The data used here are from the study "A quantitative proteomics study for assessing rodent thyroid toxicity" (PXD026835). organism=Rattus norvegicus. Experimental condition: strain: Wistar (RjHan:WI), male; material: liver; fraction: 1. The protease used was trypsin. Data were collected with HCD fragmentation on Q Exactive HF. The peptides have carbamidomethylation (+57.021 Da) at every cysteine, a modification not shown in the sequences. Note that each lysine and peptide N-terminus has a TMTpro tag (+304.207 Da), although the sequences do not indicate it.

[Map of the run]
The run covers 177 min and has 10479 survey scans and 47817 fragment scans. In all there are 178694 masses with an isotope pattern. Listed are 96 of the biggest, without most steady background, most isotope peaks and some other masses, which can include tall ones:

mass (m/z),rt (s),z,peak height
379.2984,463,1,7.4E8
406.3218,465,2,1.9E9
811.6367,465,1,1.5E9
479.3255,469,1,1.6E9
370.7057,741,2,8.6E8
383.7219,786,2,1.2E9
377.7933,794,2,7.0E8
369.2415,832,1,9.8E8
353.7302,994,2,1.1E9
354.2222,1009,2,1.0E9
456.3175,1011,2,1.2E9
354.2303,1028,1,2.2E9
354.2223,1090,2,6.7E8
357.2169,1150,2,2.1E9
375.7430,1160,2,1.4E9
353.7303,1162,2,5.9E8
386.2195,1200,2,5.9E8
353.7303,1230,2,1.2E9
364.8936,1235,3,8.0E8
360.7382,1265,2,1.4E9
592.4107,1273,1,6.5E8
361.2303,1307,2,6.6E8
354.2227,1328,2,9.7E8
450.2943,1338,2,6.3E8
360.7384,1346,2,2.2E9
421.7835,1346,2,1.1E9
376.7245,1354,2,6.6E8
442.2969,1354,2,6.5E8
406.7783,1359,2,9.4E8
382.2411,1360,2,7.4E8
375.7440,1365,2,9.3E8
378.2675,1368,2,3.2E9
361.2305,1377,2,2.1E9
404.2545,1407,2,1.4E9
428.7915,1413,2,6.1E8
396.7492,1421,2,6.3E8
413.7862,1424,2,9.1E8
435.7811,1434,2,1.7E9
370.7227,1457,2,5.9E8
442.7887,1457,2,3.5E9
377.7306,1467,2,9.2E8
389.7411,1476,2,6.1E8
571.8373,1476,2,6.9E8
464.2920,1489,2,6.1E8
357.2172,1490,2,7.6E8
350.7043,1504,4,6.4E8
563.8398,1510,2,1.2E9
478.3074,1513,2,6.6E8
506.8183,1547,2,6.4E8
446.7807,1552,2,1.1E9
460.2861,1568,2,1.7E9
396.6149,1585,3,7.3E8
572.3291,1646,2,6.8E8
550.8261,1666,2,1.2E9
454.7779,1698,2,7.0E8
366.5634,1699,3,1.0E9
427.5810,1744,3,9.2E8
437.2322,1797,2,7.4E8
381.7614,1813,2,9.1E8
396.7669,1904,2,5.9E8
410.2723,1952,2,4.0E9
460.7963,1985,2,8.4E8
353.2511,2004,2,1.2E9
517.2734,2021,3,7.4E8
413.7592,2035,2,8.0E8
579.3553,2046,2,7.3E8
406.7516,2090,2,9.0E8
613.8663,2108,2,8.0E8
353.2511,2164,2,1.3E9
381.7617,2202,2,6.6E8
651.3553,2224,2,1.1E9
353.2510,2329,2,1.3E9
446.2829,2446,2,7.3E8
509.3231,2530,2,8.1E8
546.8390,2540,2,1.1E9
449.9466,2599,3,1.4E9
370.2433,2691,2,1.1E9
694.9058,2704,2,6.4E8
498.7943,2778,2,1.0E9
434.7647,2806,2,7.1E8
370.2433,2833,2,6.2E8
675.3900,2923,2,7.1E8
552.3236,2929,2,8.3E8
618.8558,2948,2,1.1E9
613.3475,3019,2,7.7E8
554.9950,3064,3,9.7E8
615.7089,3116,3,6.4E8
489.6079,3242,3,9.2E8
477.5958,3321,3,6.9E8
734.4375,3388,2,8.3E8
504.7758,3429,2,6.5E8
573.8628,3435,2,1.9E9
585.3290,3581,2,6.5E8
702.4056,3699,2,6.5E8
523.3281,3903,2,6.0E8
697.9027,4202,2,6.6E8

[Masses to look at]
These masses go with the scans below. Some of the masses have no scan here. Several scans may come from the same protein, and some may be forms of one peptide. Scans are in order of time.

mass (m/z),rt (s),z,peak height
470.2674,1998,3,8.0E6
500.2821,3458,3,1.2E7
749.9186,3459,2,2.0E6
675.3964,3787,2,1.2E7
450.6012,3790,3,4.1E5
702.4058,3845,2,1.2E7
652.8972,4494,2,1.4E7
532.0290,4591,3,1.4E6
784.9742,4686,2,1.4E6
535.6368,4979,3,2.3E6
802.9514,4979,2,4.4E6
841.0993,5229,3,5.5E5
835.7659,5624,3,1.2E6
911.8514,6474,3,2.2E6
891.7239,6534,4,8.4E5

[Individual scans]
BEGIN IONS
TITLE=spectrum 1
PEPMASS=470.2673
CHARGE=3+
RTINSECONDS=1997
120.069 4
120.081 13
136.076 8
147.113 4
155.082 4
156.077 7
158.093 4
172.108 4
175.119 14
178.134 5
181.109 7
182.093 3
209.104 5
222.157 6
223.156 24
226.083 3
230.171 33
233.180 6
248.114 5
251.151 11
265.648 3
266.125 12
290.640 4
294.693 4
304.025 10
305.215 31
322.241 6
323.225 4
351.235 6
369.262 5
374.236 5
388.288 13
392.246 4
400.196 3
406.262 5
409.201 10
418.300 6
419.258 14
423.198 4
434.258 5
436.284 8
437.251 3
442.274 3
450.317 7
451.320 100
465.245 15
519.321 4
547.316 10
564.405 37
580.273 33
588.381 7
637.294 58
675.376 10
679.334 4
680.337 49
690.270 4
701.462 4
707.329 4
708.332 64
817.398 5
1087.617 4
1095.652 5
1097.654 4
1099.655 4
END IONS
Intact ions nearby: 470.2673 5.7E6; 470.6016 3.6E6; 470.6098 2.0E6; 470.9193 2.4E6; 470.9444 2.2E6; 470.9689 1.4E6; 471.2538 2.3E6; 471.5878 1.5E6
Peak annotations: 451.320 (y1 +K), 564.405 (y2 +I), 701.462 (y3 +H), 351.235 (y3++), 465.245 (b1 +C), 580.273 (b2 +D), 637.294 (b3 +G), 708.332 (b4 +A), 423.198 (b5++ +H), 437.251 (a1), 680.337 (a4), 181.109 (int(AH-CO)), 209.104 (int(AH)), 223.156 (int(HI-CO)), 251.151 (int(HI)), 266.125 (int(GAH)), 305.215 (cleaved tag)
Peptide: CDGAHIK - confident
Protein: CDGSH iron-sulfur domain-containing protein 1 (Cisd1, B0K020)

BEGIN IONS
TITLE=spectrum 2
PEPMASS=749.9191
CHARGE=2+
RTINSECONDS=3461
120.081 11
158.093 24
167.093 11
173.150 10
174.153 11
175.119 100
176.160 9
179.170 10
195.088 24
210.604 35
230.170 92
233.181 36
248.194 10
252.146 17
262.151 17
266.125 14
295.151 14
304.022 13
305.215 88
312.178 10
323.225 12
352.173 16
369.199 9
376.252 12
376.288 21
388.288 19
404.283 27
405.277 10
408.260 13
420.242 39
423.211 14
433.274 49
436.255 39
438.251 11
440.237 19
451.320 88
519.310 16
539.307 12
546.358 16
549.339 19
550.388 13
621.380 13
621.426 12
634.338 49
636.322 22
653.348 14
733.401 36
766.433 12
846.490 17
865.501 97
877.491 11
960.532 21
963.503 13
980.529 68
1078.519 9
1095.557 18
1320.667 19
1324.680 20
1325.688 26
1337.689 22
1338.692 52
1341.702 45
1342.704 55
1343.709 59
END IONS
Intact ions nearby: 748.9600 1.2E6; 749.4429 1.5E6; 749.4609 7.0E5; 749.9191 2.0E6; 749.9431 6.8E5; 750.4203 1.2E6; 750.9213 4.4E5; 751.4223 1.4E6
Peak annotations: 175.119 (y1 +R), 312.178 (y2 +H), 369.199 (y3 +G), 440.237 (y4 +A), 539.307 (y5 +V), 653.348 (y6 +N), 766.433 (y7 +I), 865.501 (y8 +V), 980.529 (y9 +D), 1095.557 (y10 +D), 404.283 (b1 +V), 519.310 (b2 +D), 634.338 (b3 +D), 733.401 (b4 +V), 846.490 (b5 +I), 960.532 (b6 +N), 158.093 (y1-NH3), 295.151 (y2-NH3), 352.173 (y3-NH3), 423.211 (y4-NH3), 636.322 (y6-NH3), 963.503 (y9-NH3), 1078.519 (y10-NH3), 376.288 (a1), 266.125 (int(AGH)), 305.215 (cleaved tag)
Peptide: VDDVINVAGHR - confident
Protein: Acyl-CoA synthetase short-chain family member 3, mitochondrial (Acss3, A0A0G2K047)

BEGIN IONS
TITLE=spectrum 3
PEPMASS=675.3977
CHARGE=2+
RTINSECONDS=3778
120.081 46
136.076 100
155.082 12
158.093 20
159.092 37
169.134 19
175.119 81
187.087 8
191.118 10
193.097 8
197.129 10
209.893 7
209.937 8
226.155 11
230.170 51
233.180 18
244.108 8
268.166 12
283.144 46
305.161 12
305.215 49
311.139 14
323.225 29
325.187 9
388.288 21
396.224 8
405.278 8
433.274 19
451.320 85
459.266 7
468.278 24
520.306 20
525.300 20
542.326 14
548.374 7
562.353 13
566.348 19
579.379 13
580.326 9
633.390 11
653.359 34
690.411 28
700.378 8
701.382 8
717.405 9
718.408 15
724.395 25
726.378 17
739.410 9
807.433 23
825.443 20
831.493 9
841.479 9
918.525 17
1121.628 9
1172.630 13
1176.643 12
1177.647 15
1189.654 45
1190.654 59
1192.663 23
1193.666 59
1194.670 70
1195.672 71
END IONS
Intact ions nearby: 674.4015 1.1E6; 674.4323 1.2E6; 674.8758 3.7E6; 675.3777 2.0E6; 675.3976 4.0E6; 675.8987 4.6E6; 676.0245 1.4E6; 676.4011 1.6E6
Peak annotations: 175.119 (y1 +R), 717.405 (y7), 459.266 (y9++ +SI), 433.274 (b1 +Q), 520.306 (b2 +S), 633.390 (b3 +I), 690.411 (b4 +G), 158.093 (y1-NH3), 305.161 (y2-NH3), 700.378 (y7-NH3), 405.278 (a1), 120.081 (immonium F), 305.215 (cleaved tag)
Peptide: QSIGPVAAFR - confident
Protein: Acyl-CoA synthetase short-chain family member 3, mitochondrial (Acss3, A0A0G2K047)

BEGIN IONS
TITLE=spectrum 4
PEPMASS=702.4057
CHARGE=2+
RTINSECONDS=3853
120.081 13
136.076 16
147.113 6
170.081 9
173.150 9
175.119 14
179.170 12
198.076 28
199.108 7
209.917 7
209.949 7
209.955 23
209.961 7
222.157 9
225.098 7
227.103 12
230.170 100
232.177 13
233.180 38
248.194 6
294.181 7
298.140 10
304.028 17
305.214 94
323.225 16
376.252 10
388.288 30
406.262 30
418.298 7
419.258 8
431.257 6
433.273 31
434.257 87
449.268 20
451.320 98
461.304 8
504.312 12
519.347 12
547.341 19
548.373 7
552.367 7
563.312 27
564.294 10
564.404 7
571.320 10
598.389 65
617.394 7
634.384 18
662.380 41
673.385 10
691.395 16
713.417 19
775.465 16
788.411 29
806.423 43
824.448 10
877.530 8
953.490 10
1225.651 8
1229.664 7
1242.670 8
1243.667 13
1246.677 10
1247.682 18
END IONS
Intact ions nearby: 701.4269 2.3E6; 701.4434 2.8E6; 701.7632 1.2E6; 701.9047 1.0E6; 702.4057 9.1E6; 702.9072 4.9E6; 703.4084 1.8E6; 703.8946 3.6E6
Peak annotations: 451.320 (y1 +K), 449.268 (b2 +GS), 564.294 (b3 +D), 824.448 (b5 +FL), 953.490 (b6 +E), 431.257 (b2-H2O), 120.081 (immonium F), 305.214 (cleaved tag)
Peptide: GSDFLEK - tentative
Protein: Acyl-coenzyme A diphosphatase NUDT19 (Nudt19, Q6AYD9), if the peptide is right

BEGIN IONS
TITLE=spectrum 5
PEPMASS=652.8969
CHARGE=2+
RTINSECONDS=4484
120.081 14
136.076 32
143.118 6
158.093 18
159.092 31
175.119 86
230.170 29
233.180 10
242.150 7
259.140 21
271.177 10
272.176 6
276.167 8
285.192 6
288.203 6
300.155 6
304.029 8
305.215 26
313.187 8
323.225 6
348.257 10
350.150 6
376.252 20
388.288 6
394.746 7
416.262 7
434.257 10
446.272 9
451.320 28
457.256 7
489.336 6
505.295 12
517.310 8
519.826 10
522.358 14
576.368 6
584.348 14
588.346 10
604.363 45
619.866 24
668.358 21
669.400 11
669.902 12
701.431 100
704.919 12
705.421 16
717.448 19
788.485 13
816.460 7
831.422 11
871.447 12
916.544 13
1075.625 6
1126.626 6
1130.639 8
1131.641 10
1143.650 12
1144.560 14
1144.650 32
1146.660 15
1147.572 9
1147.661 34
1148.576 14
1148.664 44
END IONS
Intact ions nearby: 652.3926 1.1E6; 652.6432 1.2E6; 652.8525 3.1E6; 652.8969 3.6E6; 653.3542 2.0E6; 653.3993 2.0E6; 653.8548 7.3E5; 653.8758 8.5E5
Peak annotations: 175.119 (y1 +R), 276.167 (y2 +T), 446.272 (y4 +GI), 517.310 (y5 +A), 588.346 (y6 +A), 701.431 (y7 +I), 816.460 (y8 +D), 376.252 (b1 +A), 489.336 (b2 +L), 604.363 (b3 +D), 717.448 (b4 +I), 788.485 (b5 +A), 916.544 (b7 +AG), 158.093 (y1-NH3), 259.140 (y2-NH3), 348.257 (a1), 576.368 (a3), 242.150 (int(AGI)), 300.155 (int(DIA)), 313.187 (int(IAAG)), 305.215 (cleaved tag)
Peptide: ALDIAAGITR - confident
Protein: Receptor expression-enhancing protein 6 (Reep6, Q5XI60)

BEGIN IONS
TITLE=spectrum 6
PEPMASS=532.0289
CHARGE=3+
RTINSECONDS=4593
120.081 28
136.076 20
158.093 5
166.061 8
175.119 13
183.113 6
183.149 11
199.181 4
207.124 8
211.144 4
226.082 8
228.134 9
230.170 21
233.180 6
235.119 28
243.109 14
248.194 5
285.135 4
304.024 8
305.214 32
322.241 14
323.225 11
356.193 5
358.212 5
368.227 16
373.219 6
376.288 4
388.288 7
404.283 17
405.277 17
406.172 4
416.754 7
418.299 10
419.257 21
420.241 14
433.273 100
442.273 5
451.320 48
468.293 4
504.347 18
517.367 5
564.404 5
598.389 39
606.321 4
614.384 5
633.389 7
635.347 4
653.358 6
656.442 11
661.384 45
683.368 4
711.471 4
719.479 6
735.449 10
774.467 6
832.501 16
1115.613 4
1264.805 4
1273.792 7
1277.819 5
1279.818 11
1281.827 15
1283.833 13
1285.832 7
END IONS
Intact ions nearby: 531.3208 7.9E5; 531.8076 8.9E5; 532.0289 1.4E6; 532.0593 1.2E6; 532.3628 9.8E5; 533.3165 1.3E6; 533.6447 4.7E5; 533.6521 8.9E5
Peak annotations: 451.320 (y1 +K), 564.404 (y2 +L), 711.471 (y3 +F), 404.283 (b1 +V), 517.367 (b2 +I), 656.442 (b3-NH3), 376.288 (a1), 120.081 (immonium F), 305.214 (cleaved tag)
Peptide: VIRPLFLK - leaning / VIRPIFLK - doubtful
Leucine and isoleucine cannot be told apart here.
Protein: Receptor expression-enhancing protein 6 (Reep6, Q5XI60) (or a close relative)
Probably co-isolated: QVEILNQYPHFK [z=4] - 598.389 (y2), 661.384 (b3), 735.449 (y3), 774.467 (b4), 832.501 (y4)

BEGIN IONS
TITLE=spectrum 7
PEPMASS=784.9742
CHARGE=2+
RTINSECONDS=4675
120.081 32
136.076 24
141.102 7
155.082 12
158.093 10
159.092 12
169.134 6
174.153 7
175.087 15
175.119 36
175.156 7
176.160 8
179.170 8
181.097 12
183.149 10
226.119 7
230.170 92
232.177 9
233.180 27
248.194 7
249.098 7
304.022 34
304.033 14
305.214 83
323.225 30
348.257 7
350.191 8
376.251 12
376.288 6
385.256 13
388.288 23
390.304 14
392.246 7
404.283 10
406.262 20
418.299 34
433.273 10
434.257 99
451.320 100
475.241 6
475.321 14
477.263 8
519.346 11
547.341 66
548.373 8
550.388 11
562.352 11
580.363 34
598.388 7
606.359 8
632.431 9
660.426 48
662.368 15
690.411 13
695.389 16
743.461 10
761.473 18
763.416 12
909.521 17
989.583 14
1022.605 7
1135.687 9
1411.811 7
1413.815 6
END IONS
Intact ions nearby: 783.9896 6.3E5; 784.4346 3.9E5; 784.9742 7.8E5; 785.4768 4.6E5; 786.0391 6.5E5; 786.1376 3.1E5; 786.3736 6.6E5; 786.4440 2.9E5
Peak annotations: 451.320 (y1 +K), 580.363 (y2 +E), 695.389 (y3 +D), 909.521 (y5 +TL), 1022.605 (y6 +L), 1135.687 (y7 +L), 434.257 (b1 +E), 547.341 (b2 +L), 660.426 (b3 +L), 761.473 (b4 +T), 989.583 (b6 +LD), 562.352 (y2-H2O), 743.461 (b4-H2O), 406.262 (a1), 519.346 (a2), 632.431 (a3), 305.214 (cleaved tag)
Peptide: ELLTLDEK - confident
Protein: Small ribosomal subunit protein uS4 (Rps9, P29314)

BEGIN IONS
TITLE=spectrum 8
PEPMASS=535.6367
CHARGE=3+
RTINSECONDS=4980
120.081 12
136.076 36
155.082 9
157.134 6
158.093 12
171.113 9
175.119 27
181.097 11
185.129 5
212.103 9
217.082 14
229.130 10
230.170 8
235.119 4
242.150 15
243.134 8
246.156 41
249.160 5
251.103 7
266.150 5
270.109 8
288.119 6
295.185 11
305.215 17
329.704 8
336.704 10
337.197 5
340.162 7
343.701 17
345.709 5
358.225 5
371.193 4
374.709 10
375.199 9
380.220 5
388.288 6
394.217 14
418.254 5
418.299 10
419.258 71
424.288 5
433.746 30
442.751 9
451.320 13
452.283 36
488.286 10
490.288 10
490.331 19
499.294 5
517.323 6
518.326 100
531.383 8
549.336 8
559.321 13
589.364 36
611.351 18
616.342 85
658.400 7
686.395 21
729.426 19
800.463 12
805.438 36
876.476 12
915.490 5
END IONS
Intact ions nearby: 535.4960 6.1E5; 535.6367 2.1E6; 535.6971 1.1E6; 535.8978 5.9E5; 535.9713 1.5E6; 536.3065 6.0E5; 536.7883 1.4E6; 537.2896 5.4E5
Peak annotations: 175.119 (y1 +R), 246.156 (y2 +A), 375.199 (y3 +E), 488.286 (y4 +L), 559.321 (y5 +A), 616.342 (y6 +G), 729.426 (y7 +L), 800.463 (y8 +A), 915.490 (y9 +D), 419.258 (b1 +N), 518.326 (b2 +V), 589.364 (b3 +A), 805.438 (b5 +TD), 876.476 (b6 +A), 158.093 (y1-NH3), 229.130 (y2-NH3), 490.331 (a2), 157.134 (int(AL-CO)), 171.113 (int(VA)), 185.129 (int(AL)), 217.082 (int(TD)), 242.150 (int(ALG)), 243.134 (int(LE)), 270.109 (int(ATD-H2O)), 288.119 (int(ATD)), 371.193 (int(GALE)), 305.215 (cleaved tag)
Peptide: NVATDALGALEAR - confident
Protein: Receptor expression-enhancing protein 6 (Reep6, Q5XI60)

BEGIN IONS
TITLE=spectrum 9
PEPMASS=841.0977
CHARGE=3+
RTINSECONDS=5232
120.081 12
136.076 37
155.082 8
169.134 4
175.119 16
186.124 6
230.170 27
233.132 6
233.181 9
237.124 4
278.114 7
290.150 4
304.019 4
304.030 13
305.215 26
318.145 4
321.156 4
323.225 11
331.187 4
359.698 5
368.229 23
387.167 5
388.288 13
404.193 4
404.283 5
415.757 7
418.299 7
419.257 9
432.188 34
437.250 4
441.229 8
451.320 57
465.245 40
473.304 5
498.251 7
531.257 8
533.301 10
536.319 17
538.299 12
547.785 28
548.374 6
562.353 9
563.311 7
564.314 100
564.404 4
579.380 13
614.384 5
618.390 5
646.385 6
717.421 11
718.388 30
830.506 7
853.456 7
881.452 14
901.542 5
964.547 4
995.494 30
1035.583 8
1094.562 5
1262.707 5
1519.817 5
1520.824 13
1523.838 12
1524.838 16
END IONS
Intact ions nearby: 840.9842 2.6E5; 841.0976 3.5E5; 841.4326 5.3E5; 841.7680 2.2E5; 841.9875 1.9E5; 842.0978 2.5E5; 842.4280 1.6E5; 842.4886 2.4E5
Peak annotations: 451.320 (y1 +K), 579.380 (y2 +Q), 465.245 (b1 +C), 564.314 (b2 +V), 718.388 (b4 +PG), 881.452 (b5 +Y), 995.494 (b6 +N), 1094.562 (b7 +V), 562.353 (y2-NH3), 437.250 (a1), 536.319 (a2), 853.456 (a5), 155.082 (int(PG)), 278.114 (int(YN)), 318.145 (int(PGY)), 432.188 (int(PGYN)), 531.257 (int(PGYNV)), 136.076 (immonium Y), 305.215 (cleaved tag)
Peptide: CVPGYNVM[Oxidation]ILDDNMQK - tentative / CVPGYNVMILDDNM[Oxidation]QK - tentative
Too few site-determining ions to place the modification firmly.
Protein: Acyl-CoA synthetase short-chain family member 3, mitochondrial (Acss3, A0A0G2K047)
Probably co-isolated: NNIALALEVTYR [z=2] - 175.119 (y1), 533.301 (b2), 538.299 (y4), 646.385 (b3), 717.421 (b4), 830.506 (b5), 901.542 (b6), 964.547 (y8), 1035.583 (y9), 1262.707 (y11)

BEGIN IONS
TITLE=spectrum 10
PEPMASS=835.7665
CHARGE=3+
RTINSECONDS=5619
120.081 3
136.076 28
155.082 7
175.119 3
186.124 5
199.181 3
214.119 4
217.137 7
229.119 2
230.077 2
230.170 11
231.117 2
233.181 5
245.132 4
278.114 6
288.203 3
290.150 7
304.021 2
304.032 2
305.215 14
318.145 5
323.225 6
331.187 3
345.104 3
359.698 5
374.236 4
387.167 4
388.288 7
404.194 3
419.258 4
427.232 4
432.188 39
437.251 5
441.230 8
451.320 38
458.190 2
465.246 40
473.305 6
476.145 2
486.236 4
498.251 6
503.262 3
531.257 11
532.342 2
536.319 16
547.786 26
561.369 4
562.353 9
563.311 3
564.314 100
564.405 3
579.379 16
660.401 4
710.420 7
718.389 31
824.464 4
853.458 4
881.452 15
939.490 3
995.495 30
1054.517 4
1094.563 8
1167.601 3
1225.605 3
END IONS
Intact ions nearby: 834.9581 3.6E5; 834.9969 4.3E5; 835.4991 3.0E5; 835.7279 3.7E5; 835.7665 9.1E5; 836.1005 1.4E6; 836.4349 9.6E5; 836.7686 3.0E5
Peak annotations: 451.320 (y1 +K), 579.379 (y2 +Q), 710.420 (y3 +M), 824.464 (y4 +N), 939.490 (y5 +D), 1054.517 (y6 +D), 1167.601 (y7 +L), 465.246 (b1 +C), 564.314 (b2 +V), 718.389 (b4 +PG), 881.452 (b5 +Y), 995.495 (b6 +N), 1094.563 (b7 +V), 1225.605 (b8 +M), 561.369 (y2-H2O), 562.353 (y2-NH3), 437.251 (a1), 536.319 (a2), 853.458 (a5), 155.082 (int(PG)), 186.124 (int(NV-CO)), 214.119 (int(NV)), 217.137 (int(MI-CO)), 229.119 (int(LD)), 230.077 (int(DN)), 231.117 (int(VM)), 245.132 (int(MI)), 278.114 (int(YN)), 318.145 (int(PGY)), 345.104 (int(DDN)), 432.188 (int(PGYN)), 458.190 (int(LDDN)), 476.145 (int(DDNM)), 531.257 (int(PGYNV)), 136.076 (immonium Y), 305.215 (cleaved tag)
Peptide: CVPGYNVMILDDNMQK - confident
Protein: Acyl-CoA synthetase short-chain family member 3, mitochondrial (Acss3, A0A0G2K047)

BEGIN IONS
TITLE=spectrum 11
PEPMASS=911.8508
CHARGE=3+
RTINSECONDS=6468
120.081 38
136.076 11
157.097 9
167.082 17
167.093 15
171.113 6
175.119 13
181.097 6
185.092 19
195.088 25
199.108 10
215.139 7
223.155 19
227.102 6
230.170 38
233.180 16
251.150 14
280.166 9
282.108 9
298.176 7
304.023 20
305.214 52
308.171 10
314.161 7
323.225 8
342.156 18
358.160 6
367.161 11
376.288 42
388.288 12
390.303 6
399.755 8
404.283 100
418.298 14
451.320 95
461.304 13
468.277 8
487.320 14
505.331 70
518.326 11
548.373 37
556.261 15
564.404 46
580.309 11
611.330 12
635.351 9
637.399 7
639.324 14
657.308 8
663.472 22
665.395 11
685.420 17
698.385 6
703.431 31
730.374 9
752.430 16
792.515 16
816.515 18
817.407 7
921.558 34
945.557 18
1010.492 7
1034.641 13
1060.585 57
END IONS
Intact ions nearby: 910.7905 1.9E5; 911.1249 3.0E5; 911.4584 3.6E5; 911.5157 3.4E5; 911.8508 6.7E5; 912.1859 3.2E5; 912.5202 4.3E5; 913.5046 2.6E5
Peak annotations: 451.320 (y1 +K), 564.404 (y2 +L), 663.472 (y3 +V), 792.515 (y4 +E), 921.558 (y5 +E), 1034.641 (y6 +I), 404.283 (b1 +V), 505.331 (b2 +T), 703.431 (b4 +PT), 816.515 (b5 +I), 945.557 (b6 +E), 1060.585 (b7 +D), 487.320 (b2-H2O), 685.420 (b4-H2O), 376.288 (a1), 157.097 (int(PS-CO)), 167.082 (int(PS-H2O)), 167.093 (int(GH-CO)), 171.113 (int(TP-CO)), 181.097 (int(TP-H2O)), 185.092 (int(PS)), 195.088 (int(GH)), 199.108 (int(TP)), 215.139 (int(TI)), 223.155 (int(HI-CO)), 251.150 (int(HI)), 280.166 (int(PSI-H2O)), 298.176 (int(PSI)), 308.171 (int(GHI)), 342.156 (int(FGH)), 358.160 (int(IED)), 556.261 (int(PTIED)), 639.324 (int(PSIFGH)), 120.081 (immonium F), 305.214 (cleaved tag)
Peptide: VTPTIEDPSIFGHIEEVLK with an M+1 precursor - confident
Protein: Acyl-CoA synthetase short-chain family member 3, mitochondrial (Acss3, A0A0G2K047)

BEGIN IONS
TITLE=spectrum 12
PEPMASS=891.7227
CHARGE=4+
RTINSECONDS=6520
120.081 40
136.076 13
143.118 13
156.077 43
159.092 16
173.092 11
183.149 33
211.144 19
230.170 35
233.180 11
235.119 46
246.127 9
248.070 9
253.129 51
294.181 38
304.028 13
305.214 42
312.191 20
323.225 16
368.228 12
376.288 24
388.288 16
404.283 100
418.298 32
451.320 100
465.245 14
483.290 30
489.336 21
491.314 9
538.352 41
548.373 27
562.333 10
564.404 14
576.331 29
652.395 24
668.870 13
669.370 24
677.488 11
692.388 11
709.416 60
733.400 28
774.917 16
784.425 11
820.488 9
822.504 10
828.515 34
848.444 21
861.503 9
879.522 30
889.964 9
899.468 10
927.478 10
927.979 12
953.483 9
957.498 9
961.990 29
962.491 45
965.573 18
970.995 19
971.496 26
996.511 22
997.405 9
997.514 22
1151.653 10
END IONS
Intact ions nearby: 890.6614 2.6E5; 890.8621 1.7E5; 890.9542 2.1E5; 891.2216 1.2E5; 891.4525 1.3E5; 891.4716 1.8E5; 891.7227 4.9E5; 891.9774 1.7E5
Peak annotations: 451.320 (y1 +K), 538.352 (y2 +S), 652.395 (y3 +N), 709.416 (y4 +G), 822.504 (y5 +L), 879.522 (y6 +G), 404.283 (b1 +V), 828.515 (b5), 965.573 (b6 +H), 483.290 (b6++), 1151.653 (b7 +W), 576.331 (b7++), 669.370 (b8++ +W), 733.400 (b9++ +Q), 848.444 (b11++ +TE), 927.478 (b13++ +TG), 970.995 (b14++ +S), 692.388 (y4-NH3), 861.503 (y6-H2O), 774.917 (b10-H2O++), 889.964 (b12-H2O++), 961.990 (b14-H2O++), 376.288 (a1), 173.092 (int(TA)), 183.149 (int(PI-CO)), 211.144 (int(PI)), 248.070 (int(SC)), 294.181 (int(PIT-H2O)), 312.191 (int(PIT)), 465.245 (int(VLDH)), 159.092 (immonium W), 305.214 (cleaved tag), 927.979 (b13++ isotope), 962.491 (b14-H2O++ isotope), 971.496 (b14++ isotope)
Peptide: VPVLDHWWQTETGSPITASCIGLGNSK with an M+2 precursor - confident
Protein: Acyl-CoA synthetase short-chain family member 3, mitochondrial (Acss3, A0A0G2K047)

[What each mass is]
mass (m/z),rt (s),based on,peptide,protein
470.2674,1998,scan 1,CDGAHIK,Cisd1
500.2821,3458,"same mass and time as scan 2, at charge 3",VDDVINVAGHR,Acss3
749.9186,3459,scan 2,VDDVINVAGHR,Acss3
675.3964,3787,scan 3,QSIGPVAAFR,Acss3
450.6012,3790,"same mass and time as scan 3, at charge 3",QSIGPVAAFR,Acss3
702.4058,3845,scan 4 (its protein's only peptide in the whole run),GSDFLEK (only a guess),"Nudt19, if the peptide is right (rests on one peptide)"
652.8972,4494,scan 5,ALDIAAGITR,Reep6
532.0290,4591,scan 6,VIRPLFLK (I or L uncertain),Reep6 (or a close relative)
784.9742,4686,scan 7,ELLTLDEK,Rps9
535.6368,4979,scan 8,NVATDALGALEAR,Reep6
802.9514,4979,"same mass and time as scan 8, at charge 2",NVATDALGALEAR,Reep6
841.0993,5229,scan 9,CVPGYNVM[Oxidation]ILDDNMQK (site uncertain),Acss3
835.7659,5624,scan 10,CVPGYNVMILDDNMQK,Acss3
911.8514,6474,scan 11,VTPTIEDPSIFGHIEEVLK with an M+1 precursor,Acss3
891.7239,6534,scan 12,VPVLDHWWQTETGSPITASCIGLGNSK with an M+2 precursor,Acss3

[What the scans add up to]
- Scans 2, 3, 9, 10, 11 and 12: 5 peptides of Acyl-CoA synthetase short-chain family member 3, mitochondrial (Acss3, A0A0G2K047). These scans cover residues 438-464, 474-489, 551-561, 621-630 and 662-680 of its 683 residues.
- Scans 5, 6 and 8: 3 peptides of Receptor expression-enhancing protein 6 (Reep6, Q5XI60). These scans cover residues 16-28, 139-146 and 162-171 of its 211 residues. 1 of the peptides could also come from a close relative.